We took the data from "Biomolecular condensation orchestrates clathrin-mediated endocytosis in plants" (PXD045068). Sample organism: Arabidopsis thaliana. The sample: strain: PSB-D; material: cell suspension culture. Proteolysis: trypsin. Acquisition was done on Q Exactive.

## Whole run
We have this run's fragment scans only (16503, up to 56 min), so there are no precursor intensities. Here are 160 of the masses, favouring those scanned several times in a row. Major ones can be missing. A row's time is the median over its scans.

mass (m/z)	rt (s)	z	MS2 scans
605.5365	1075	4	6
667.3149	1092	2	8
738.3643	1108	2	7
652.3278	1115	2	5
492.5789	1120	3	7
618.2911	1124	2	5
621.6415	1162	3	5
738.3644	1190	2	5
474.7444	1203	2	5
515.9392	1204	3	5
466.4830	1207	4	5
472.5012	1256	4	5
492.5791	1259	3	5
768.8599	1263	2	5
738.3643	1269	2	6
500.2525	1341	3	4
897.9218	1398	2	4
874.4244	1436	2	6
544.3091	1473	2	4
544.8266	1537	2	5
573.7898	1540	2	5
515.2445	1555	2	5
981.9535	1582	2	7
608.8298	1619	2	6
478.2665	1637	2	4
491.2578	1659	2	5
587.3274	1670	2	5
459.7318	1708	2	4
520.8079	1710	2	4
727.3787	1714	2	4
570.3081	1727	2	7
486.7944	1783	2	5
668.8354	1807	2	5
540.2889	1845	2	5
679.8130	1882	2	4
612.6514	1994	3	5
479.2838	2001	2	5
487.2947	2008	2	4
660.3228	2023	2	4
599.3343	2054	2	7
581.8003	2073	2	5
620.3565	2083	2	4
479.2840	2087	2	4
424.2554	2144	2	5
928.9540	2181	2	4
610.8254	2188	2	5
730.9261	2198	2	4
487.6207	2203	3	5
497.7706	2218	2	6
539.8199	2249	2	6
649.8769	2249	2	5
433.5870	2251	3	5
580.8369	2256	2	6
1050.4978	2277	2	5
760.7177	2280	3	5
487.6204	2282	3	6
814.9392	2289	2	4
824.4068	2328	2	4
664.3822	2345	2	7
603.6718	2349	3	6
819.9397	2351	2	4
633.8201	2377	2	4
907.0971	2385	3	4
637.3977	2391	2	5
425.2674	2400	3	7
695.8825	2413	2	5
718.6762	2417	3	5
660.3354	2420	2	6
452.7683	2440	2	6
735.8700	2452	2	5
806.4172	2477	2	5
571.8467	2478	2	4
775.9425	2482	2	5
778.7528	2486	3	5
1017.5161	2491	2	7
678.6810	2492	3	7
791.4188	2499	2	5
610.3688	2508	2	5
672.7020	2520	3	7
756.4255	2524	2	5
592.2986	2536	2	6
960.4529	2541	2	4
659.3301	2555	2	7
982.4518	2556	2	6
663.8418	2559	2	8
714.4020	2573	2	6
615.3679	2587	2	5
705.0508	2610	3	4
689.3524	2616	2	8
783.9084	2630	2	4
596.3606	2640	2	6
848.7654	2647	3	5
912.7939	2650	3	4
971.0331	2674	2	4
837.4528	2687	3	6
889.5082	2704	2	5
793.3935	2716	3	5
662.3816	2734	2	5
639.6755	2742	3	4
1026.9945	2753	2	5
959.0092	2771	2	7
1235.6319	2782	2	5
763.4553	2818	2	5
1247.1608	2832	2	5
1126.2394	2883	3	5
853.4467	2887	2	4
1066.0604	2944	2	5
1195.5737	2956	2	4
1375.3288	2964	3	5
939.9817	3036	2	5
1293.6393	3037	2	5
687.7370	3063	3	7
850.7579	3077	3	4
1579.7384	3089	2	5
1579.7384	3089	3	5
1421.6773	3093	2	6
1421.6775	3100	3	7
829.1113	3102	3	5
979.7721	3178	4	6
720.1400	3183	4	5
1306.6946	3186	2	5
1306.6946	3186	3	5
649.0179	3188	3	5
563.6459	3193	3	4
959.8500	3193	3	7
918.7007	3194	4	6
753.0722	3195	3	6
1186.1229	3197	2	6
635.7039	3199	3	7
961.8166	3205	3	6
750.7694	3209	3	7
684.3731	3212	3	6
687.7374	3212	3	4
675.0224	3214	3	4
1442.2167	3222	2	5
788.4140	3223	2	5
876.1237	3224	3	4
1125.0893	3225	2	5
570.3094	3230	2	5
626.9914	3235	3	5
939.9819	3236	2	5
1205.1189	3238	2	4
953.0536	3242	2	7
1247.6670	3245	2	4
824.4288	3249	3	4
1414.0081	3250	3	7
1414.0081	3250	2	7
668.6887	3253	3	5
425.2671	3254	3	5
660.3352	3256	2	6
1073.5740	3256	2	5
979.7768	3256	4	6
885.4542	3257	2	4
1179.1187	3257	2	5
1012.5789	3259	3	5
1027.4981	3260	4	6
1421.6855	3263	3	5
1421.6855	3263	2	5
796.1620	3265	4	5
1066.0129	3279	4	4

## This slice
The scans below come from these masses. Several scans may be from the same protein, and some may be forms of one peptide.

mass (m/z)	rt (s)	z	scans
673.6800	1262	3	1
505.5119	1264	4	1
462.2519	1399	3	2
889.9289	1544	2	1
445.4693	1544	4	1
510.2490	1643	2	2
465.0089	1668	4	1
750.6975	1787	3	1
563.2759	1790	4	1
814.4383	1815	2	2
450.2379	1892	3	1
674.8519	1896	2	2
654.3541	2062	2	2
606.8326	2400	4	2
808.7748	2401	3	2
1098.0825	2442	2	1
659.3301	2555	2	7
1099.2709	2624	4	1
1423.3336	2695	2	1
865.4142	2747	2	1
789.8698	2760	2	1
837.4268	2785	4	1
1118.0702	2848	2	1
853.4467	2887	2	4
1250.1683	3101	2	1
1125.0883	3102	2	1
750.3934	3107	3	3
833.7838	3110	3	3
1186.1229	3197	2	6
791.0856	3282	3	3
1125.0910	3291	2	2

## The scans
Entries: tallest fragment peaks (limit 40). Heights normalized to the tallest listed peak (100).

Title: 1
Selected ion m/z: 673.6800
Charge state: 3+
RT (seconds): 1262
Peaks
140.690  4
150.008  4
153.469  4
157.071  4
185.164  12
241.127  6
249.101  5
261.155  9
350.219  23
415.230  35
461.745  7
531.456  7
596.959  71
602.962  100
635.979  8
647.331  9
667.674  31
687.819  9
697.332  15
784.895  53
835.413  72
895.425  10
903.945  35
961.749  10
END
Matched peaks: 185.164 -> a2, 261.155 -> y2, 350.219 -> b3, 415.230 -> y4, 602.962 -> y16(3+), 667.674 -> precursor-H2O(3+), 784.895 -> y14(2+), 835.413 -> y15(2+), 895.425 -> y16-NH3(2+), 903.945 -> y16(2+)
Top candidate: LVHTGPQREEEVTQPGNK (prob. 0.90)
Source protein: hypothetical protein (AT9943_LOCUS13811, A0A7G2EXY6)

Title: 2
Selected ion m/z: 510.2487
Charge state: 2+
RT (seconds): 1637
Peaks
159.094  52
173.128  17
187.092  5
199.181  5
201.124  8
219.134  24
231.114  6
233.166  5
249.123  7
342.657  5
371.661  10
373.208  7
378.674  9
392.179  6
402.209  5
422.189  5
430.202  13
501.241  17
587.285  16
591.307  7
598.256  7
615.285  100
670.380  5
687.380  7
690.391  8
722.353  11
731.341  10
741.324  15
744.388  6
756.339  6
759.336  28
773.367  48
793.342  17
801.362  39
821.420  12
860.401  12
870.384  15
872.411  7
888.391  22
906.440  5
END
Matched peaks: 159.094 -> imm. W, 201.124 -> y2-H2O, 219.134 -> y2, 392.179 -> b7-H2O(2+), 402.209 -> a4, 430.202 -> b4, 501.241 -> b5, 587.285 -> a6, 598.256 -> b6-NH3, 615.285 -> b6, 773.367 -> a7, 801.362 -> b7, 860.401 -> a8, 870.384 -> b8-H2O, 888.391 -> b8
Top candidate: RGSEANWSL (prob. 0.99)
Source protein: AT4g27450/F27G19_50 (At4g27450, Q93V62)

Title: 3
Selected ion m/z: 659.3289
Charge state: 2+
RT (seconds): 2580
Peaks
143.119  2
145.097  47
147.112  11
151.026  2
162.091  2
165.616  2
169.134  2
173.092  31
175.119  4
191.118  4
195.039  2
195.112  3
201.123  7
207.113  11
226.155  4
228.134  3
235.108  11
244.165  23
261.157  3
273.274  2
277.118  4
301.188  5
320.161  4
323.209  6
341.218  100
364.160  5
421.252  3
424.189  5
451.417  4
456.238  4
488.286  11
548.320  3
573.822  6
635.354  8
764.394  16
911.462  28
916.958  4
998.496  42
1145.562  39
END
Matched peaks: 145.097 -> a2, 147.112 -> y1, 173.092 -> b2, 195.112 -> internal PP, 207.113 -> internal FS-CO, 226.155 -> y2-H2O, 235.108 -> internal FS, 244.165 -> y2, 277.118 -> internal FE, 320.161 -> b3, 323.209 -> y3-H2O, 341.218 -> y3, 424.189 -> internal FEF, 456.238 -> y7(2+), 488.286 -> y4, 635.354 -> y5, 764.394 -> y6, 911.462 -> y7, 998.496 -> y8, 1145.562 -> y9
Top candidate: TAFSFEFFPPK (prob. 0.99)
Source protein: Methylenetetrahydrofolate reductase (NADH) 2 (MTHFR2, O80585) (or a close relative)

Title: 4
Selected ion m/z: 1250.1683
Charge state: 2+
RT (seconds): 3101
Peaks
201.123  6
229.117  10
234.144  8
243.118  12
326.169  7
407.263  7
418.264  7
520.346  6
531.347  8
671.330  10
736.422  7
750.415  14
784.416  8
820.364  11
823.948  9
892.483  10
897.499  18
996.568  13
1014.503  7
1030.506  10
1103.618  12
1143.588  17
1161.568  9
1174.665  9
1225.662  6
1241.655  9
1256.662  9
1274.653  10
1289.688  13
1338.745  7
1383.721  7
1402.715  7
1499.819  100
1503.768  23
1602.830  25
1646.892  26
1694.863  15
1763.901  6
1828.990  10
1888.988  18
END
Matched peaks: 201.123 -> internal VT, 229.117 -> internal ID, 407.263 -> y3, 520.346 -> y4, 671.330 -> b7, 736.422 -> y6, 784.416 -> b8, 897.499 -> b9, 996.568 -> b10, 1014.503 -> y8, 1161.568 -> y9, 1225.662 -> b12, 1241.655 -> precursor-NH3(2+), 1256.662 -> y10-H2O, 1274.653 -> y10, 1338.745 -> b13, 1402.715 -> y11, 1503.768 -> y12, 1602.830 -> y13, 1763.901 -> b16, 1828.990 -> y15
Top candidate: KIDAGADLIVTQLFYDTDIFLK (prob. 0.99)
Source protein: Methylenetetrahydrofolate reductase (NADH) 2 (MTHFR2, O80585)

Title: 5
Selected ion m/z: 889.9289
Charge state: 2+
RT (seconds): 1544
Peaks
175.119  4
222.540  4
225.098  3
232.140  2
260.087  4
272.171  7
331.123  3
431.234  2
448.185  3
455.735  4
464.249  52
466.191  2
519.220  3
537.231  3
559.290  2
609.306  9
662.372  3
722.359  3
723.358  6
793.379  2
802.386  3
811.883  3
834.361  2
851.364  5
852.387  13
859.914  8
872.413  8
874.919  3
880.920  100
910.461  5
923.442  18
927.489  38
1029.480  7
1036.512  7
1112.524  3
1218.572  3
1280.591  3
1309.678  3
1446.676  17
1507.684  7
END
Matched peaks: 175.119 -> y1, 272.171 -> y2, 448.185 -> b5-H2O, 466.191 -> b5, 519.220 -> b6-H2O, 537.231 -> b6, 662.372 -> y5, 802.386 -> y14-NH3(2+), 834.361 -> b9-H2O, 880.920 -> precursor-H2O(2+), 910.461 -> y7-NH3, 927.489 -> y7, 1112.524 -> y9-NH3, 1507.684 -> b14
Top candidate: SASYGALSDHQFSRPR (prob. 0.90)
Source protein: Methylenetetrahydrofolate reductase (NADH) 2 (MTHFR2, O80585)

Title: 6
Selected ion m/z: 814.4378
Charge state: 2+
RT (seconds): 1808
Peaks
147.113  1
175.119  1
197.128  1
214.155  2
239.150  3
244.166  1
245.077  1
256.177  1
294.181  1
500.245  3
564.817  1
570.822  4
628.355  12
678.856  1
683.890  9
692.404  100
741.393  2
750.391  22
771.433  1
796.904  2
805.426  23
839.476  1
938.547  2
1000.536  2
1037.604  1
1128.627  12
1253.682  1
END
Matched peaks: 147.113 -> y1, 244.166 -> y2, 245.077 -> b2, 256.177 -> internal VR, 500.245 -> b4, 564.817 -> y9(2+), 683.890 -> y11-NH3(2+), 692.404 -> y11(2+), 741.393 -> b12(2+), 771.433 -> y6, 805.426 -> precursor-H2O(2+), 1128.627 -> y9
Top candidate: EDVRPIFWANRPK (prob. 0.90)
Source protein: Methylenetetrahydrofolate reductase (NADH) 2 (MTHFR2, O80585) (or a close relative)

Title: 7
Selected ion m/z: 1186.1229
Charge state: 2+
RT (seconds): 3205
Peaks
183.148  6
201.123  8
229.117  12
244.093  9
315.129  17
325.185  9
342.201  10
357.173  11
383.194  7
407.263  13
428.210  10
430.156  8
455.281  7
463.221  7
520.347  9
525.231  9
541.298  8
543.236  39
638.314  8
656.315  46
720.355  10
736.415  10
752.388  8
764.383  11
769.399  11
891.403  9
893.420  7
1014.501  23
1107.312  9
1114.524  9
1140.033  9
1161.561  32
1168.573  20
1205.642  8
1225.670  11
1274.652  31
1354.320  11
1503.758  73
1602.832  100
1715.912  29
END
Compared with scan 4, the neutral mass is about 128.09 Da lighter. The peaks in common include scan 4's y3, y4, y6, y8, y9, y10, y12 and y13. Moved by the same mass: that scan's b7 to 543.236 (b6 here), b8 to 656.315 (b7 here), b9 to 769.399 (b8 here).
Matched peaks: 201.123 -> a2, 229.117 -> b2, 244.093 -> internal DAG, 315.129 -> internal DAGA, 342.201 -> internal DLI, 357.173 -> b4, 407.263 -> y3, 428.210 -> b5, 520.347 -> y4, 525.231 -> b6-H2O, 543.236 -> b6, 638.314 -> b7-H2O, 656.315 -> b7, 736.415 -> y6, 752.388 -> y12(2+), 769.399 -> b8, 1014.501 -> y8, 1161.561 -> y9, 1274.652 -> y10, 1503.758 -> y12, 1602.832 -> y13, 1715.912 -> y14
Top candidate: IDAGADLIVTQLFYDTDIFLK (prob. 0.99)
Source protein: Methylenetetrahydrofolate reductase (NADH) 2 (MTHFR2, O80585)

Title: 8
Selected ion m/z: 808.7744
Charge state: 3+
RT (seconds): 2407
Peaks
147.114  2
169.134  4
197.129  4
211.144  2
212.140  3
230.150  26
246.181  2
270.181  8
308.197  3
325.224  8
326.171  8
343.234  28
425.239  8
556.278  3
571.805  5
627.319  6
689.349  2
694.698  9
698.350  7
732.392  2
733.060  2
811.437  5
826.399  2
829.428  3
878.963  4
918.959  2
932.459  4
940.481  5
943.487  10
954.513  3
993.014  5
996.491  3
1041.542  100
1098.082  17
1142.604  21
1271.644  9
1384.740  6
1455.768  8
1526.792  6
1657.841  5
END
Matched peaks: 147.114 -> y1, 169.134 -> internal PV-CO, 197.129 -> internal PV, 211.144 -> internal IP, 212.140 -> b2-H2O, 230.150 -> b2, 246.181 -> y2, 270.181 -> b5(2+), 325.224 -> b3-H2O, 326.171 -> internal PVE, 343.234 -> b3, 425.239 -> internal PVEV, 556.278 -> internal PVEVM, 571.805 -> y10(2+), 627.319 -> y11-H2O(2+), 689.349 -> y6, 694.698 -> y19(3+), 732.392 -> y20(3+), 829.428 -> y15(2+), 878.963 -> y16(2+), 932.459 -> y8, 943.487 -> y17(2+), 993.014 -> y18(2+), 1041.542 -> y19(2+), 1098.082 -> y20(2+), 1142.604 -> y10, 1271.644 -> y11, 1384.740 -> y12, 1455.768 -> y13, 1526.792 -> y14, 1657.841 -> y15
Top candidate: TKIPVEVMAALEPIKDNEEAVK (prob. 0.99)
Source protein: Methylenetetrahydrofolate reductase (NADH) 2 (MTHFR2, O80585)

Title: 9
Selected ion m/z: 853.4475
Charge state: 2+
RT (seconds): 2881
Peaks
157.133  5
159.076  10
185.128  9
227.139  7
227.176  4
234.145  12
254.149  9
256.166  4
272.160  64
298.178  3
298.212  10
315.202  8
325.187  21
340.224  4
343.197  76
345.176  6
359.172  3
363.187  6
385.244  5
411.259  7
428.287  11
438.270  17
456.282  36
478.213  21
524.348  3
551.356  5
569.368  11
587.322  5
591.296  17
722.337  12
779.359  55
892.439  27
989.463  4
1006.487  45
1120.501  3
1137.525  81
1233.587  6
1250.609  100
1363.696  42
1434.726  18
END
Matched peaks: 157.133 -> internal AL-CO, 159.076 -> b2, 185.128 -> internal AL, 227.176 -> internal IL, 234.145 -> y2, 254.149 -> b3-H2O, 256.166 -> internal ALA, 272.160 -> b3, 298.212 -> internal LAI, 315.202 -> a4, 325.187 -> b4-H2O, 343.197 -> b4, 345.176 -> y3-H2O, 359.172 -> internal LMN, 363.187 -> y3, 428.287 -> a5, 438.270 -> b5-H2O, 456.282 -> b5, 478.213 -> y4, 551.356 -> b6-H2O, 569.368 -> b6, 591.296 -> y5, 722.337 -> y6, 779.359 -> y7, 892.439 -> y8, 989.463 -> y9-NH3, 1006.487 -> y9, 1120.501 -> y10-NH3, 1137.525 -> y10, 1233.587 -> y11-NH3, 1250.609 -> y11, 1363.696 -> y12, 1434.726 -> y13
Top candidate: SALAILMNLGMIDESK (prob. 0.99)
Source protein: Methylenetetrahydrofolate reductase (NADH) 2 (MTHFR2, O80585)

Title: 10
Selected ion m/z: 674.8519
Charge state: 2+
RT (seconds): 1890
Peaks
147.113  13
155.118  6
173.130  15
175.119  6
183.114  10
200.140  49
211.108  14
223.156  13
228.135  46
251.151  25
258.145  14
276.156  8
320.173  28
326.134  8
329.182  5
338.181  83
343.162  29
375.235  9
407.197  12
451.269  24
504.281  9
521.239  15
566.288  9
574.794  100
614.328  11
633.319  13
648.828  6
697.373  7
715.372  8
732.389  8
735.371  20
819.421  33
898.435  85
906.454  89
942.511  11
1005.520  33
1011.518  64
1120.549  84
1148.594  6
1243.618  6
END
Matched peaks: 147.113 -> y1, 173.130 -> a2, 183.114 -> b2-H2O, 200.140 -> internal LN-CO, 223.156 -> internal LH-CO, 228.135 -> internal LN, 251.151 -> internal LH, 258.145 -> y2-H2O, 276.156 -> y2, 320.173 -> b3-H2O, 329.182 -> internal TLN, 338.181 -> b3, 407.197 -> y3, 451.269 -> b4, 521.239 -> y4, 574.794 -> y9(2+), 614.328 -> b5, 697.373 -> b6-H2O, 715.372 -> b6, 735.371 -> y6, 898.435 -> y7, 942.511 -> b8, 1011.518 -> y8
Top candidate: SLHLYTLNMEK (prob. 0.99)
Source protein: Methylenetetrahydrofolate reductase (NADH) 2 (MTHFR2, O80585)

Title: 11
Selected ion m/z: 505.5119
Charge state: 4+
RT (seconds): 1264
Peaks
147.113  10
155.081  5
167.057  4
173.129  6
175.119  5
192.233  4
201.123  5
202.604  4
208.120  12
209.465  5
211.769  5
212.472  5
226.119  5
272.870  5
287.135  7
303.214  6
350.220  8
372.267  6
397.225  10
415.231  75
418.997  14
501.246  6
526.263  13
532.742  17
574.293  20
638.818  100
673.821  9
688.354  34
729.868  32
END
Matched peaks: 147.113 -> y1, 155.081 -> internal GP, 173.129 -> internal VT-CO, 201.123 -> internal VT, 208.120 -> y4(2+), 226.119 -> internal PQ, 350.220 -> b3, 415.231 -> y4, 501.246 -> y9(2+), 526.263 -> y5-NH3, 574.293 -> b10(2+), 638.818 -> b11(2+), 688.354 -> b12(2+), 729.868 -> b13-H2O(2+)
Top candidate: LVHTGPQREEEVTQPGNK (prob. 0.90)
Source protein: hypothetical protein (AT9943_LOCUS13811, A0A7G2EXY6)

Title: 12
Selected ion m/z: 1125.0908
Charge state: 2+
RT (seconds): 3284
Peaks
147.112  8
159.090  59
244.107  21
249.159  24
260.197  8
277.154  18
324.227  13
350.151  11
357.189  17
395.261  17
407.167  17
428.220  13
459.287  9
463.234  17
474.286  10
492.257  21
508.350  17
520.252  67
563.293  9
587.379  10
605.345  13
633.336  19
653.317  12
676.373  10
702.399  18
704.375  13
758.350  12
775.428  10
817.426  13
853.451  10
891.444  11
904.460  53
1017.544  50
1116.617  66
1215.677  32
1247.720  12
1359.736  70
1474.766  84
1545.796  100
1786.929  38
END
Matched peaks: 147.112 -> y1, 159.090 -> imm. W, 244.107 -> internal WG, 249.159 -> a2, 260.197 -> y2, 277.154 -> b2, 350.151 -> internal YW, 357.189 -> internal WGI, 407.167 -> internal YWG, 463.234 -> b3, 474.286 -> y4, 492.257 -> a4, 520.252 -> b4, 587.379 -> y5, 605.345 -> a5, 633.336 -> b5, 702.399 -> y6, 704.375 -> b6, 817.426 -> y7, 904.460 -> y8, 1017.544 -> y9, 1116.617 -> y10, 1215.677 -> y11, 1359.736 -> y13, 1474.766 -> y14, 1545.796 -> y15, 1786.929 -> y18
Top candidate: LYWGIAADGSVVISDDLDVIK (prob. 0.99)
Source protein: AT4g27450/F27G19_50 (At4g27450, Q93V62)

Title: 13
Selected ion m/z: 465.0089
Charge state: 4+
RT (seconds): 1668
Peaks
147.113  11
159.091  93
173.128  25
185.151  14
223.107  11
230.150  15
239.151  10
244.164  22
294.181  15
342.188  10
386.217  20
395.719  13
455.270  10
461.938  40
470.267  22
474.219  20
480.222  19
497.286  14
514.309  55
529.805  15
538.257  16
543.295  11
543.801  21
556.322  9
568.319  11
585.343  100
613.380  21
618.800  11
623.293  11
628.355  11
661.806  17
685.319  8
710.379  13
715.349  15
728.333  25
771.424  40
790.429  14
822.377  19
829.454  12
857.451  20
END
Compared with scan 6, the neutral mass is about 229.15 Da heavier. The peaks in common include that scan's y1, y2 and y6. Shifted by that mass: that scan's b2 to 474.219 (b4 here).
Matched peaks: 147.113 -> y1, 159.091 -> imm. W, 230.150 -> b2, 244.164 -> y2, 342.188 -> internal ANR, 386.217 -> y6(2+), 461.938 -> y11(3+), 470.267 -> b8(2+), 474.219 -> b4, 497.286 -> y4-NH3, 514.309 -> y4, 543.295 -> y13(3+), 543.801 -> b9(2+), 568.319 -> y5-NH3, 585.343 -> y5, 771.424 -> y6
Top candidate: TKEDVRPIFWANRPK (prob. 0.99)
Source protein: Methylenetetrahydrofolate reductase (NADH) 2 (MTHFR2, O80585) (or a close relative)

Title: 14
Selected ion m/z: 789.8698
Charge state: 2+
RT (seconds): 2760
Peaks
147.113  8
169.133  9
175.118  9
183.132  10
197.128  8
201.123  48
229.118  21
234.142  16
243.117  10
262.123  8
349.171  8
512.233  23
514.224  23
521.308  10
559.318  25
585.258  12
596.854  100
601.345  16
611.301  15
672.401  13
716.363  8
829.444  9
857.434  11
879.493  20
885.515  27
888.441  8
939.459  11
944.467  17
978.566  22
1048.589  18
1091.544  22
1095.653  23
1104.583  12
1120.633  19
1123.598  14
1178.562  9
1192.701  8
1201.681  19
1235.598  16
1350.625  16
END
Matched peaks: 147.113 -> y1, 201.123 -> a2, 229.118 -> b2, 234.142 -> y2, 349.171 -> y3, 512.233 -> y4, 611.301 -> y5, 857.434 -> y7, 944.467 -> y8, 1091.544 -> y9, 1178.562 -> y10, 1235.598 -> y11, 1350.625 -> y12
Top candidate: DLDGSFSFVVYDSK (prob. 0.99)
Source protein: AT4g27450/F27G19_50 (At4g27450, Q93V62)

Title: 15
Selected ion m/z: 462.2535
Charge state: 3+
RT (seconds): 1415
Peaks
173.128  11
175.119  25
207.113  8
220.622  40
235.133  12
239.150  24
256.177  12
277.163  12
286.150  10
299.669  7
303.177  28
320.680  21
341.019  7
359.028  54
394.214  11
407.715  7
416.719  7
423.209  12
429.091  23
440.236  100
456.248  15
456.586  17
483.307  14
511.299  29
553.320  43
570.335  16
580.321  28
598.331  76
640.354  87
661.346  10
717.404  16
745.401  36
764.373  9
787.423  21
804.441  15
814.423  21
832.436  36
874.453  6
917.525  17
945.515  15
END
Matched peaks: 175.119 -> y1, 220.622 -> y3(2+), 239.150 -> b2-NH3, 256.177 -> b2, 277.163 -> y4(2+), 286.150 -> y2-NH3, 299.669 -> b6(2+), 303.177 -> y2, 320.680 -> y5(2+), 394.214 -> y6(2+), 407.715 -> b8-H2O(2+), 416.719 -> b8(2+), 423.209 -> y3-NH3, 440.236 -> y3, 456.248 -> precursor-H2O(3+), 456.586 -> precursor-H2O(3+) iso1, 483.307 -> a5, 511.299 -> b5, 553.320 -> y4, 570.335 -> a6, 580.321 -> b6-H2O, 598.331 -> b6, 640.354 -> y5, 717.404 -> a7, 745.401 -> b7, 787.423 -> y6, 804.441 -> a8, 814.423 -> b8-H2O, 832.436 -> b8, 874.453 -> y7, 917.525 -> a9, 945.515 -> b9
Top candidate: VRPSASFSIHQR (prob. 0.99)
Source protein: AT4g27450/F27G19_50 (At4g27450, Q93V62)

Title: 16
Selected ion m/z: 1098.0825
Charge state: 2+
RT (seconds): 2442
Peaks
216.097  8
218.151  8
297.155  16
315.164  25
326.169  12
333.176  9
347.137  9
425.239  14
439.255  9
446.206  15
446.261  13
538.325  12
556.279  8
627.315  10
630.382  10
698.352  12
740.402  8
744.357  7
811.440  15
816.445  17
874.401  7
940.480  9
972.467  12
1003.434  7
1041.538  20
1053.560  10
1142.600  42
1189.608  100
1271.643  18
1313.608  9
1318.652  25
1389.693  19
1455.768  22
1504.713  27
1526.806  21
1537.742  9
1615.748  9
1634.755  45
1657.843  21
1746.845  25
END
Relative to scan 8, this peptide measures about 229.15 Da lighter. Shared peaks include that scan's y10, y11, y13, y14, y15 and y19(2+).
Matched peaks: 326.169 -> internal PVE, 425.239 -> internal PVEV, 439.255 -> b4, 446.261 -> y4, 538.325 -> b5, 556.279 -> internal PVEVM, 627.315 -> y11-H2O(2+), 740.402 -> b7, 811.440 -> b8, 1041.538 -> y19(2+), 1053.560 -> b10, 1142.600 -> y10, 1271.643 -> y11, 1455.768 -> y13, 1526.806 -> y14, 1657.843 -> y15
Top candidate: IPVEVMAALEPIKDNEEAVK (prob. 0.90)
Source protein: Methylenetetrahydrofolate reductase (NADH) 2 (MTHFR2, O80585)
Apparently also in the isolation window: VSQMIEDAEPFEGEALLDAK (2+), giving 218.151 -> y2, 315.164 -> b3, 333.176 -> y3, 446.206 -> b4, 630.382 -> y6, 816.445 -> y8, 874.401 -> b8, 1003.434 -> b9, 1189.608 -> y11, 1318.652 -> y12, 1389.693 -> y13, 1504.713 -> y14, 1746.845 -> y16

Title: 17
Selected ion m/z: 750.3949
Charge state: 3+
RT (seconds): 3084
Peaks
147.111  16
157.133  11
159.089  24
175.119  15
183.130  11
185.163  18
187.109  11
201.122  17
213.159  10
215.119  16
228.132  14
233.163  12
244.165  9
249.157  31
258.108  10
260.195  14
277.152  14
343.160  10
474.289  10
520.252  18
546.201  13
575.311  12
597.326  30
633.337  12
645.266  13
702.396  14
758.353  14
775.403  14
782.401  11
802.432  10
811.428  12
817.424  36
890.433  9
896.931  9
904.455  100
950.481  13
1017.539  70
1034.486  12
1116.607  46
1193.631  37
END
Same neutral mass as scan 12, in a different charge state, but 3 min earlier. Recurring here: scan 12's y1, y2, y4, y6, y7, y8, y9 and y10.
Matched peaks: 147.111 -> y1, 159.089 -> imm. W, 185.163 -> internal VI-CO, 201.122 -> internal IS, 213.159 -> internal VI, 249.157 -> a2, 258.108 -> internal AAD, 260.195 -> y2, 277.152 -> b2, 474.289 -> y4, 520.252 -> b4, 633.337 -> b5, 702.396 -> y6, 775.403 -> b7, 817.424 -> y7, 890.433 -> b8, 904.455 -> y8, 1017.539 -> y9, 1034.486 -> b10, 1116.607 -> y10
Top candidate: LYWGIAADGSVVISDDLDVIK (prob. 0.99)
Source protein: AT4g27450/F27G19_50 (At4g27450, Q93V62)

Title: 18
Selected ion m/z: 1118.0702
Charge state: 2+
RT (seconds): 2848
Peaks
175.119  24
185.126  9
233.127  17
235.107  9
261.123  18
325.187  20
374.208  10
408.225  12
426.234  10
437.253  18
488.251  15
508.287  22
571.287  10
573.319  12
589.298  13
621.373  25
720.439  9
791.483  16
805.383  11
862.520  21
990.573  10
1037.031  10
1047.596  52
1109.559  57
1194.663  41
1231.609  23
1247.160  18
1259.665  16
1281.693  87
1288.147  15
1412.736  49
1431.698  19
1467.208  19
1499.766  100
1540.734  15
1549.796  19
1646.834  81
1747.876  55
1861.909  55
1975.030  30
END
Matched peaks: 175.119 -> y1, 185.126 -> internal LA, 233.127 -> a2, 235.107 -> internal FS, 261.123 -> b2, 325.187 -> internal PLN, 374.208 -> b3, 426.234 -> internal PLNT, 437.253 -> y3, 488.251 -> b4, 508.287 -> y4, 571.287 -> b5-H2O, 589.298 -> b5, 621.373 -> y5, 720.439 -> y6, 791.483 -> y7, 805.383 -> b7-H2O, 862.520 -> y8, 990.573 -> y9, 1047.596 -> y10, 1109.559 -> precursor-NH3(2+), 1194.663 -> y11, 1281.693 -> y12, 1412.736 -> y13, 1499.766 -> y14, 1646.834 -> y15, 1747.876 -> y16, 1861.909 -> y17, 1975.030 -> y18
Top candidate: YPLNTFSMSFGQAAVLAYVR (prob. 0.99)
Source protein: AT4g27450/F27G19_50 (At4g27450, Q93V62)

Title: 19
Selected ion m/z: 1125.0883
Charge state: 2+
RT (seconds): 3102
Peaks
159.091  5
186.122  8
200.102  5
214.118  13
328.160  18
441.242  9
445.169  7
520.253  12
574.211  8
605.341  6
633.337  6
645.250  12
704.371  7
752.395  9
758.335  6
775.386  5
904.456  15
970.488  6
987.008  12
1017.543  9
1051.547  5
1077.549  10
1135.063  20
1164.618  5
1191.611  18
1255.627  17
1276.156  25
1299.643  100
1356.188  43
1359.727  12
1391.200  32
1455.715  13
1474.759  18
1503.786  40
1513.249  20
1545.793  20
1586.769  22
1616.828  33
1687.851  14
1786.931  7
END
The same neutral mass as scan 17, in a different charge state and at about the same time. Shared peaks include scan 17's b4, b5, y8 and y9.
Matched peaks: 159.091 -> imm. W, 520.253 -> b4, 605.341 -> a5, 633.337 -> b5, 704.371 -> b6, 904.456 -> y8, 987.008 -> y19(2+), 1017.543 -> y9, 1359.727 -> y13, 1474.759 -> y14, 1545.793 -> y15, 1616.828 -> y16, 1786.931 -> y18
Top candidate: LYWGIAADGSVVISDDLDVIK (prob. 0.90)
Source protein: AT4g27450/F27G19_50 (At4g27450, Q93V62)

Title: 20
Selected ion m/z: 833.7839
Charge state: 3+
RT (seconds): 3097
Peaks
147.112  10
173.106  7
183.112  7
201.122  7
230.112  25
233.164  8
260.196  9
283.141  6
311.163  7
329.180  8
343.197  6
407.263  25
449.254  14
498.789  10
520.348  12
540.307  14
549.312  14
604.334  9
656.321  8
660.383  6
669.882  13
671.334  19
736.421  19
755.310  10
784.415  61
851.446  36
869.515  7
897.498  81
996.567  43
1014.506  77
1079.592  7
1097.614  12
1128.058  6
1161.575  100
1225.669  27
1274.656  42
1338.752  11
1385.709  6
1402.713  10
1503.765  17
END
The same neutral mass as scan 4, at another charge and at about the same time. Shared peaks include that scan's y3, y4, y6, y8, y9, y10, y11 and y12.
Matched peaks: 147.112 -> y1, 183.112 -> internal VT-H2O, 201.122 -> internal VT, 230.112 -> internal TQ, 260.196 -> y2, 329.180 -> internal VTQ, 343.197 -> internal TQL, 407.263 -> y3, 449.254 -> b9(2+), 498.789 -> b10(2+), 520.348 -> y4, 540.307 -> b11-H2O(2+), 549.312 -> b11(2+), 604.334 -> b12-H2O(2+), 669.882 -> b13(2+), 671.334 -> b7, 736.421 -> y6, 784.415 -> b8, 851.446 -> y7, 897.498 -> b9, 996.567 -> b10, 1014.506 -> y8, 1097.614 -> b11, 1161.575 -> y9, 1225.669 -> b12, 1274.656 -> y10, 1338.752 -> b13, 1402.713 -> y11, 1503.765 -> y12
Top candidate: KIDAGADLIVTQLFYDTDIFLK (prob. 0.99)
Source protein: Methylenetetrahydrofolate reductase (NADH) 2 (MTHFR2, O80585)

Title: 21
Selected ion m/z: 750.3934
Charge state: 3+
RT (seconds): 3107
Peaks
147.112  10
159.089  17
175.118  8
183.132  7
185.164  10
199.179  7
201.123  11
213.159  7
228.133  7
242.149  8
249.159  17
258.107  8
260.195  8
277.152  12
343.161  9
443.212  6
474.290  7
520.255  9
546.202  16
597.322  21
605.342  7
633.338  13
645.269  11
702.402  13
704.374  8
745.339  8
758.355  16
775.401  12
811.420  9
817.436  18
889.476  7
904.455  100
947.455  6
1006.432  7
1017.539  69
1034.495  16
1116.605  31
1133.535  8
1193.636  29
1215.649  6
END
Same neutral mass as scan 19, in a different charge state and at about the same time. Recurring here: that scan's b4, b5, b6, y8 and y9.
Matched peaks: 147.112 -> y1, 159.089 -> imm. W, 185.164 -> internal VI-CO, 201.123 -> internal IS, 213.159 -> internal VI, 242.149 -> internal GIA, 249.159 -> a2, 258.107 -> internal AAD, 260.195 -> y2, 277.152 -> b2, 443.212 -> internal DLDV, 474.290 -> y4, 520.255 -> b4, 605.342 -> a5, 633.338 -> b5, 702.402 -> y6, 704.374 -> b6, 775.401 -> b7, 817.436 -> y7, 904.455 -> y8, 947.455 -> b9, 1017.539 -> y9, 1034.495 -> b10, 1116.605 -> y10
Top candidate: LYWGIAADGSVVISDDLDVIK (prob. 0.99)
Source protein: AT4g27450/F27G19_50 (At4g27450, Q93V62)

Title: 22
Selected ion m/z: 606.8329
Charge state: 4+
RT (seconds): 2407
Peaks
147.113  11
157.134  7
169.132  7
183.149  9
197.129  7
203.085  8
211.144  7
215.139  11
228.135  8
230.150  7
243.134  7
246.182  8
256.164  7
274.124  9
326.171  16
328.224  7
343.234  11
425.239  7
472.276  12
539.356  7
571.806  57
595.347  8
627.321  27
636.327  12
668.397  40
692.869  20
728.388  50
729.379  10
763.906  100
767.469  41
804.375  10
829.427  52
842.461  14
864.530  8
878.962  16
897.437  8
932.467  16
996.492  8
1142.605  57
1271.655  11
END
Same neutral mass as scan 8, at another charge and at about the same time. Recurring here: scan 8's y1, y2, y8, y10, y10(2+), y11, y15(2+) and y16(2+).
Matched peaks: 147.113 -> y1, 169.132 -> internal PV-CO, 183.149 -> internal IP-CO, 197.129 -> internal PV, 203.085 -> internal MA, 211.144 -> internal IP, 215.139 -> internal LE-CO, 230.150 -> b2, 243.134 -> internal LE, 246.182 -> y2, 256.164 -> internal AAL, 274.124 -> internal MAA, 326.171 -> internal PVE, 343.234 -> b3, 425.239 -> internal PVEV, 539.356 -> b5, 571.806 -> y10(2+), 627.321 -> y11-H2O(2+), 636.327 -> y11(2+), 668.397 -> b6, 692.869 -> y12(2+), 728.388 -> y13(2+), 763.906 -> y14(2+), 767.469 -> b7, 804.375 -> y7, 829.427 -> y15(2+), 878.962 -> y16(2+), 932.467 -> y8, 1142.605 -> y10, 1271.655 -> y11
Top candidate: TKIPVEVMAALEPIKDNEEAVK (prob. 0.99)
Source protein: Methylenetetrahydrofolate reductase (NADH) 2 (MTHFR2, O80585)

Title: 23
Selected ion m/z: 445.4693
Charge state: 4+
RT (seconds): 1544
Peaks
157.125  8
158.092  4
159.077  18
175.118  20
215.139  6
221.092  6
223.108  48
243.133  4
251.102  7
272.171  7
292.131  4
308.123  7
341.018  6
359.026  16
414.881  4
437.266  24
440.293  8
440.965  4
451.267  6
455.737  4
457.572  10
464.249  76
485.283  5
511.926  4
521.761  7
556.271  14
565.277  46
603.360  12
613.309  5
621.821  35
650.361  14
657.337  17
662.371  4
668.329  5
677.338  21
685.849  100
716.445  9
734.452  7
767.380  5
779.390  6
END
The same neutral mass as scan 5, at another charge and at about the same time. Recurring here: that scan's y1, y2 and y5.
Matched peaks: 158.092 -> y1-NH3, 159.077 -> b2, 175.118 -> y1, 221.092 -> internal YG, 223.108 -> internal SY-CO, 251.102 -> internal SY, 272.171 -> y2, 292.131 -> internal YGA, 308.123 -> internal SYG, 414.881 -> y10(3+), 440.965 -> precursor-H2O(4+), 455.737 -> y7-NH3(2+), 457.572 -> y12(3+), 464.249 -> y7(2+), 511.926 -> y13(3+), 521.761 -> y8(2+), 556.271 -> y9-H2O(2+), 565.277 -> y9(2+), 613.309 -> y10-NH3(2+), 621.821 -> y10(2+), 657.337 -> y11(2+), 662.371 -> y5, 677.338 -> y12-NH3(2+), 685.849 -> y12(2+), 767.380 -> y13(2+)
Top candidate: SASYGALSDHQFSRPR (prob. 0.99)
Source protein: Methylenetetrahydrofolate reductase (NADH) 2 (MTHFR2, O80585)
Apparently also in the isolation window: RGLIYLR (2+), giving 440.293 -> b4, 451.267 -> y3, 603.360 -> b5, 716.445 -> b6, 734.452 -> y6

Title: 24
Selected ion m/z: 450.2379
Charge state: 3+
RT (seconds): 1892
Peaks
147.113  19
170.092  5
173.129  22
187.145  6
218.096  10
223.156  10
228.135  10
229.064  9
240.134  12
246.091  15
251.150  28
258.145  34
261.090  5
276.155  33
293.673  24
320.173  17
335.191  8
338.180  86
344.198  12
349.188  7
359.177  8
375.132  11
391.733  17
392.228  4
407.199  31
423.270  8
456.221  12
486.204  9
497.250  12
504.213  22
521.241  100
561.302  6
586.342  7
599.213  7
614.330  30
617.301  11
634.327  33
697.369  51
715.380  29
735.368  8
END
The same neutral mass as scan 10, in a different charge state and at about the same time. Shared peaks include scan 10's b3, b5, b6, y1, y2, y3, y4 and y6.
Matched peaks: 147.113 -> y1, 173.129 -> a2, 218.096 -> internal NM-CO, 223.156 -> internal LH-CO, 228.135 -> internal LN, 246.091 -> internal NM, 251.150 -> internal LH, 258.145 -> y2-H2O, 261.090 -> internal ME, 276.155 -> y2, 320.173 -> b3-H2O, 338.180 -> b3, 349.188 -> b6-H2O(2+), 359.177 -> internal LNM, 375.132 -> internal NME, 407.199 -> y3, 497.250 -> y8-H2O(2+), 504.213 -> y4-NH3, 521.241 -> y4, 614.330 -> b5, 617.301 -> y5-NH3, 634.327 -> y5, 697.369 -> b6-H2O, 715.380 -> b6, 735.368 -> y6
Top candidate: SLHLYTLNMEK (prob. 0.90)
Source protein: Methylenetetrahydrofolate reductase (NADH) 2 (MTHFR2, O80585)

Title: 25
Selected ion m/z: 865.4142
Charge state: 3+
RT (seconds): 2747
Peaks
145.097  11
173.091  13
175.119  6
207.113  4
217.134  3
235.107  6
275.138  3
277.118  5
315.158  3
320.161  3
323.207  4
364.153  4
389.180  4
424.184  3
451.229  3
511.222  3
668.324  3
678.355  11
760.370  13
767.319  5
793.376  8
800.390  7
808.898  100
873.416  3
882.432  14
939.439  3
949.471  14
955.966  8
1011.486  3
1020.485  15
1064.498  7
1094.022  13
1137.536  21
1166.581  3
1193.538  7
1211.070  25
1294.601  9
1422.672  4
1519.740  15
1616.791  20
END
Matched peaks: 145.097 -> a2, 173.091 -> b2, 175.119 -> y1, 207.113 -> internal FS-CO, 235.107 -> internal FS, 277.118 -> internal FE, 320.161 -> b3, 323.207 -> internal PPK, 389.180 -> b4-H2O, 424.184 -> internal FEF, 451.229 -> y3, 668.324 -> internal PPKTED, 678.355 -> y5, 760.370 -> y13(2+), 793.376 -> y6, 800.390 -> y14-NH3(2+), 808.898 -> y14(2+), 882.432 -> y15(2+), 949.471 -> y8, 955.966 -> y16(2+), 1011.486 -> y17-H2O(2+), 1020.485 -> y17(2+), 1064.498 -> y9, 1094.022 -> y18(2+), 1137.536 -> y19(2+), 1193.538 -> y10, 1211.070 -> y20(2+), 1422.672 -> y12, 1519.740 -> y13, 1616.791 -> y14
Top candidate: TAFSFEFFPPKTEDGVDNLFER via the M+1 peak (prob. 0.99)
Source protein: Methylenetetrahydrofolate reductase (NADH) 2 (MTHFR2, O80585)

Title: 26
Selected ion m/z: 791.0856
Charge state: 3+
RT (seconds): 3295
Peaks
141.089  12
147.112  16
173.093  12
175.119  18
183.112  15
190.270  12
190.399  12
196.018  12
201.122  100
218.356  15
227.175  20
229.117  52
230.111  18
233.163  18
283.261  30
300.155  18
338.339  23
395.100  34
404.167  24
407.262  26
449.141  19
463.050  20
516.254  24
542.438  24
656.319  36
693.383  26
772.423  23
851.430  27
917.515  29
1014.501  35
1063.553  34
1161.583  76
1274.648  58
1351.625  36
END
Same neutral mass as scan 7, at another charge. Shared peaks include scan 7's b2, b7, y3, y8, y9 and y10.
Matched peaks: 147.112 -> y1, 201.122 -> a2, 227.175 -> internal LI, 229.117 -> b2, 230.111 -> internal TQ, 300.155 -> b3, 407.262 -> y3, 656.319 -> b7, 851.430 -> y7, 1014.501 -> y8, 1063.553 -> y19-NH3(2+), 1161.583 -> y9, 1274.648 -> y10
Top candidate: IDAGADLIVTQLFYDTDIFLK (prob. 0.90)
Source protein: Methylenetetrahydrofolate reductase (NADH) 2 (MTHFR2, O80585)

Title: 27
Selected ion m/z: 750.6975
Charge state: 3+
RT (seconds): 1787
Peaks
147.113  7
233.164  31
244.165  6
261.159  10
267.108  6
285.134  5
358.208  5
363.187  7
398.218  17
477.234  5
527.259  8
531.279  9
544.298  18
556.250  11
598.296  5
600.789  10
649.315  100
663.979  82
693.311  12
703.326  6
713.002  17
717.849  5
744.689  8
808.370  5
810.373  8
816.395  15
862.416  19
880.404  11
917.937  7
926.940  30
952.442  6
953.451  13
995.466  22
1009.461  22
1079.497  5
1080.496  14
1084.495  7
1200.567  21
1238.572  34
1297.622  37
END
Matched peaks: 147.113 -> y1, 233.164 -> a2, 261.159 -> b2, 267.108 -> internal HE, 285.134 -> internal FH, 363.187 -> y3, 398.218 -> b3, 477.234 -> b8(2+), 527.259 -> b4, 531.279 -> y5, 598.296 -> b5, 600.789 -> y11(2+), 649.315 -> y12(2+), 663.979 -> y18(3+), 703.326 -> b12(2+), 713.002 -> y19(3+), 717.849 -> y13(2+), 744.689 -> precursor-H2O(3+), 816.395 -> b7, 862.416 -> y16(2+), 917.937 -> y17-H2O(2+), 926.940 -> y17(2+), 953.451 -> b8, 995.466 -> y18(2+), 1200.567 -> y11, 1297.622 -> y12
Top candidate: IFHEAFAHPPEELNSPASEK (prob. 0.99)
Source protein: AT4g27450/F27G19_50 (At4g27450, Q93V62)

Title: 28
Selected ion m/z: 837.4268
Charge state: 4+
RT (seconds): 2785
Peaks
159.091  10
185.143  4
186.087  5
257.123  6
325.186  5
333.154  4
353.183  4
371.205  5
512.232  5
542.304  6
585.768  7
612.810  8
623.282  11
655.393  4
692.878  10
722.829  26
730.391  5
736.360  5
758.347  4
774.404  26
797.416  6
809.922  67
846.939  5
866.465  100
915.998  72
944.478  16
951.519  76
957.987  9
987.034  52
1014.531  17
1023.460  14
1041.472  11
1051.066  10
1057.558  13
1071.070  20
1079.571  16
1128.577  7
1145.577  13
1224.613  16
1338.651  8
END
Matched peaks: 186.087 -> internal GQ, 257.123 -> internal GQA, 325.186 -> internal PLN, 333.154 -> internal FGQ, 692.878 -> y12(2+), 736.360 -> b6, 774.404 -> y13(2+), 809.922 -> y14(2+), 866.465 -> y15(2+), 915.998 -> y16(2+), 951.519 -> y17(2+), 987.034 -> y18(2+), 1023.460 -> b9-H2O, 1041.472 -> b9, 1051.066 -> y19(2+), 1071.070 -> y20-NH3(2+), 1079.571 -> y20(2+)
Top candidate: YPLNTFSMSFGQAAVLAYVRPSASFSIHQR via the M+1 peak (prob. 0.90)
Source protein: AT4g27450/F27G19_50 (At4g27450, Q93V62)

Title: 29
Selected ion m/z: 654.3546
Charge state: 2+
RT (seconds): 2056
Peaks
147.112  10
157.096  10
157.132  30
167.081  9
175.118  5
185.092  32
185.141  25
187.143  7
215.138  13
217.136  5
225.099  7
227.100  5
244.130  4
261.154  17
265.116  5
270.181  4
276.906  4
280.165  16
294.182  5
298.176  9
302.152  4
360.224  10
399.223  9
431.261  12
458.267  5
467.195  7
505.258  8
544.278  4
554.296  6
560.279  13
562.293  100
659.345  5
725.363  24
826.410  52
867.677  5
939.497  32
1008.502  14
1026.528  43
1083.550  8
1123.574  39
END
Matched peaks: 147.112 -> y1, 157.096 -> internal PS-CO, 157.132 -> a2, 167.081 -> internal PS-H2O, 185.092 -> internal PS, 187.143 -> internal IT-CO, 215.138 -> internal IT, 244.130 -> y2-NH3, 261.154 -> y2, 265.116 -> internal TY, 280.165 -> internal LPS-H2O, 298.176 -> internal LPS, 302.152 -> internal MAV, 360.224 -> y3, 399.223 -> internal PSIT, 431.261 -> y4, 467.195 -> internal TYMA, 505.258 -> y9-NH3(2+), 562.293 -> y5, 725.363 -> y6, 826.410 -> y7, 939.497 -> y8, 1008.502 -> y9-H2O, 1026.528 -> y9, 1123.574 -> y10
Top candidate: ALPSITYMAVNK (prob. 0.99)
Source protein: Methylenetetrahydrofolate reductase (NADH) 2 (MTHFR2, O80585)

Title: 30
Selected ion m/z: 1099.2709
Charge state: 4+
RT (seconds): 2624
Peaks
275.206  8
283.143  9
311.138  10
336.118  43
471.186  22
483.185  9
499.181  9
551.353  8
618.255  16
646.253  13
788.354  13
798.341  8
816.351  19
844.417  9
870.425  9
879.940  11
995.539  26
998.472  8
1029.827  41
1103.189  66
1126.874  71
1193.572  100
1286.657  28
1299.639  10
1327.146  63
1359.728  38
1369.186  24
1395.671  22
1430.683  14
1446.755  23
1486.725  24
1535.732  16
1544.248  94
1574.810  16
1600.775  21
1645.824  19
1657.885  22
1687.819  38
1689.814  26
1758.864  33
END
Matched peaks: 275.206 -> y2, 283.143 -> internal YF-CO, 311.138 -> internal YF, 336.118 -> b3, 471.186 -> a4, 483.185 -> internal GDYF, 499.181 -> b4, 551.353 -> y4, 618.255 -> a5, 646.253 -> b5, 788.354 -> a7, 798.341 -> b7-H2O, 816.351 -> b7, 844.417 -> y14(2+), 879.940 -> y15(2+), 995.539 -> y8, 998.472 -> b9-H2O, 1029.827 -> y28(3+), 1103.189 -> y30(3+), 1126.874 -> y31(3+), 1193.572 -> y33(3+), 1286.657 -> y10, 1327.146 -> y24(2+), 1395.671 -> y25(2+), 1486.725 -> y12, 1535.732 -> y28-NH3(2+), 1544.248 -> y28(2+), 1600.775 -> y13, 1687.819 -> y14, 1689.814 -> y31(2+), 1758.864 -> y15
Top candidate: YGDYFGITVAGYPEAHPDVIGENGLASNEAYQSDLEYLKK (prob. 0.90)
Source protein: Methylenetetrahydrofolate reductase (NADH) 2 (MTHFR2, O80585)

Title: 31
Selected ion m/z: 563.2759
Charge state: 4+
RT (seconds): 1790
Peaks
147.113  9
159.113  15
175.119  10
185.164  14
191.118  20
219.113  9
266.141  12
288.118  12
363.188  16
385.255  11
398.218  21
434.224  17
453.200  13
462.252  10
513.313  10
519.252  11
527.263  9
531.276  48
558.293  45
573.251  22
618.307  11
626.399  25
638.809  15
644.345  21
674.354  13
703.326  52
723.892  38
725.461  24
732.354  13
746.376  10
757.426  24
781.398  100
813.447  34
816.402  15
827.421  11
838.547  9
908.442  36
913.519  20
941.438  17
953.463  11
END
Same neutral mass as scan 27, in a different charge state and at about the same time. Recurring here: that scan's b3, b4, b7, b8, b12(2+), y1, y3 and y5.
Matched peaks: 147.113 -> y1, 266.141 -> y5(2+), 288.118 -> internal ASE, 363.188 -> y3, 398.218 -> b3, 434.224 -> y4, 453.200 -> internal PPEE, 527.263 -> b4, 531.276 -> y5, 618.307 -> y6, 638.809 -> b11(2+), 703.326 -> b12(2+), 732.354 -> y7, 816.402 -> b7, 827.421 -> y8-H2O, 953.463 -> b8
Top candidate: IFHEAFAHPPEELNSPASEK (prob. 0.99)
Source protein: AT4g27450/F27G19_50 (At4g27450, Q93V62)

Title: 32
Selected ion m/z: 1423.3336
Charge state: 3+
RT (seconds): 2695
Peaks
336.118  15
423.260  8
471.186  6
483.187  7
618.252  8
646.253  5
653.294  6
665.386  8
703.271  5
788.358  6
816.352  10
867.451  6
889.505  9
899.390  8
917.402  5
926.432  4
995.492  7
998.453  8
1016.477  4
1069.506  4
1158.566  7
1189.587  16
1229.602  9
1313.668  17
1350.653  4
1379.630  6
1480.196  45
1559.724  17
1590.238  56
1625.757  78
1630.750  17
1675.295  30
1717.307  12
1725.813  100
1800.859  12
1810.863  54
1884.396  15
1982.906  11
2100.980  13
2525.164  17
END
Matched peaks: 336.118 -> b3, 423.260 -> y3, 483.187 -> internal GDYF, 618.252 -> a5, 646.253 -> b5, 665.386 -> y5, 703.271 -> b6, 788.358 -> a7, 816.352 -> b7, 867.451 -> y7, 899.390 -> b8-H2O, 917.402 -> b8, 995.492 -> y8, 998.453 -> b9-H2O, 1016.477 -> b9, 1069.506 -> b10-H2O, 1158.566 -> y9, 1229.602 -> y10, 1480.196 -> y27(2+), 1559.724 -> y13, 1590.238 -> y29(2+), 1625.757 -> y30(2+), 1630.750 -> y14, 1675.295 -> y31(2+), 1717.307 -> y32-NH3(2+), 1725.813 -> y32(2+), 1800.859 -> y16, 1810.863 -> y34(2+), 1884.396 -> y35(2+), 2100.980 -> y19, 2525.164 -> y23
Top candidate: YGDYFGITVAGYPEAHPDVIGENGLASNEAYQSDLEYLK via the M+2 peak (prob. 0.99)
Source protein: Methylenetetrahydrofolate reductase (NADH) 2 (MTHFR2, O80585)

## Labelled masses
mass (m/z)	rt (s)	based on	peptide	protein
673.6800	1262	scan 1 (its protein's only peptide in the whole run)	LVHTGPQREEEVTQPGNK	hypothetical protein (A0A7G2EXY6) (rests on one peptide)
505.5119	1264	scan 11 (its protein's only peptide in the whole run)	LVHTGPQREEEVTQPGNK	hypothetical protein (A0A7G2EXY6) (rests on one peptide)
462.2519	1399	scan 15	VRPSASFSIHQR	AT4g27450/F27G19_50 (Q93V62)
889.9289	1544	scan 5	SASYGALSDHQFSRPR	MTHFR2
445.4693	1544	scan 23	SASYGALSDHQFSRPR	MTHFR2
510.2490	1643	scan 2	RGSEANWSL	AT4g27450/F27G19_50 (Q93V62)
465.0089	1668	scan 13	TKEDVRPIFWANRPK	MTHFR2 (or a close relative)
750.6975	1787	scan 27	IFHEAFAHPPEELNSPASEK	AT4g27450/F27G19_50 (Q93V62)
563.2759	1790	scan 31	IFHEAFAHPPEELNSPASEK	AT4g27450/F27G19_50 (Q93V62)
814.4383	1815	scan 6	EDVRPIFWANRPK	MTHFR2 (or a close relative)
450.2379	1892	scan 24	SLHLYTLNMEK	MTHFR2
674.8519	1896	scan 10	SLHLYTLNMEK	MTHFR2
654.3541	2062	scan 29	ALPSITYMAVNK	MTHFR2
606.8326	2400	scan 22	TKIPVEVMAALEPIKDNEEAVK	MTHFR2
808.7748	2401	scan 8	TKIPVEVMAALEPIKDNEEAVK	MTHFR2
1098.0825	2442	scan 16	IPVEVMAALEPIKDNEEAVK	MTHFR2
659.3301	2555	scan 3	TAFSFEFFPPK	MTHFR2 (or a close relative)
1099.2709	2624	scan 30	YGDYFGITVAGYPEAHPDVIGENGLASNEAYQSDLEYLKK	MTHFR2
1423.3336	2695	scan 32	YGDYFGITVAGYPEAHPDVIGENGLASNEAYQSDLEYLK via the M+2 peak	MTHFR2
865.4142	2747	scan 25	TAFSFEFFPPKTEDGVDNLFER via the M+1 peak	MTHFR2
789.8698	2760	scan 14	DLDGSFSFVVYDSK	AT4g27450/F27G19_50 (Q93V62)
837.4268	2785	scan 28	YPLNTFSMSFGQAAVLAYVRPSASFSIHQR via the M+1 peak	AT4g27450/F27G19_50 (Q93V62)
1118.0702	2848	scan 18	YPLNTFSMSFGQAAVLAYVR	AT4g27450/F27G19_50 (Q93V62)
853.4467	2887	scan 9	SALAILMNLGMIDESK	MTHFR2
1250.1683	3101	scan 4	KIDAGADLIVTQLFYDTDIFLK	MTHFR2
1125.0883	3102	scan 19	LYWGIAADGSVVISDDLDVIK	AT4g27450/F27G19_50 (Q93V62)
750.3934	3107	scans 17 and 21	LYWGIAADGSVVISDDLDVIK	AT4g27450/F27G19_50 (Q93V62)
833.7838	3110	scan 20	KIDAGADLIVTQLFYDTDIFLK	MTHFR2
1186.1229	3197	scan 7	IDAGADLIVTQLFYDTDIFLK	MTHFR2
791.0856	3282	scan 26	IDAGADLIVTQLFYDTDIFLK	MTHFR2
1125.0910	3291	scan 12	LYWGIAADGSVVISDDLDVIK	AT4g27450/F27G19_50 (Q93V62)

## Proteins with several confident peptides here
- Scans 2, 12, 14, 15, 17, 18, 19, 21, 27, 28 and 31: 7 peptides of AT4g27450/F27G19_50 (At4g27450, Q93V62). These scans cover residues 4-23, 42-71, 130-143, 159-179 and 242-250 of its 250 residues.
- Scans 3, 4, 5, 6, 7, 8, 9, 10, 13, 16, 20, 22, 23, 24, 25, 26, 29, 30 and 32: 14 peptides of Methylenetetrahydrofolate reductase (NADH) 2 (MTHFR2, O80585). These scans cover residues 16-37, 142-203, 239-260, 281-307, 323-337, 359-374 and 488-499 of its 594 residues. 3 of the peptides could also come from a close relative.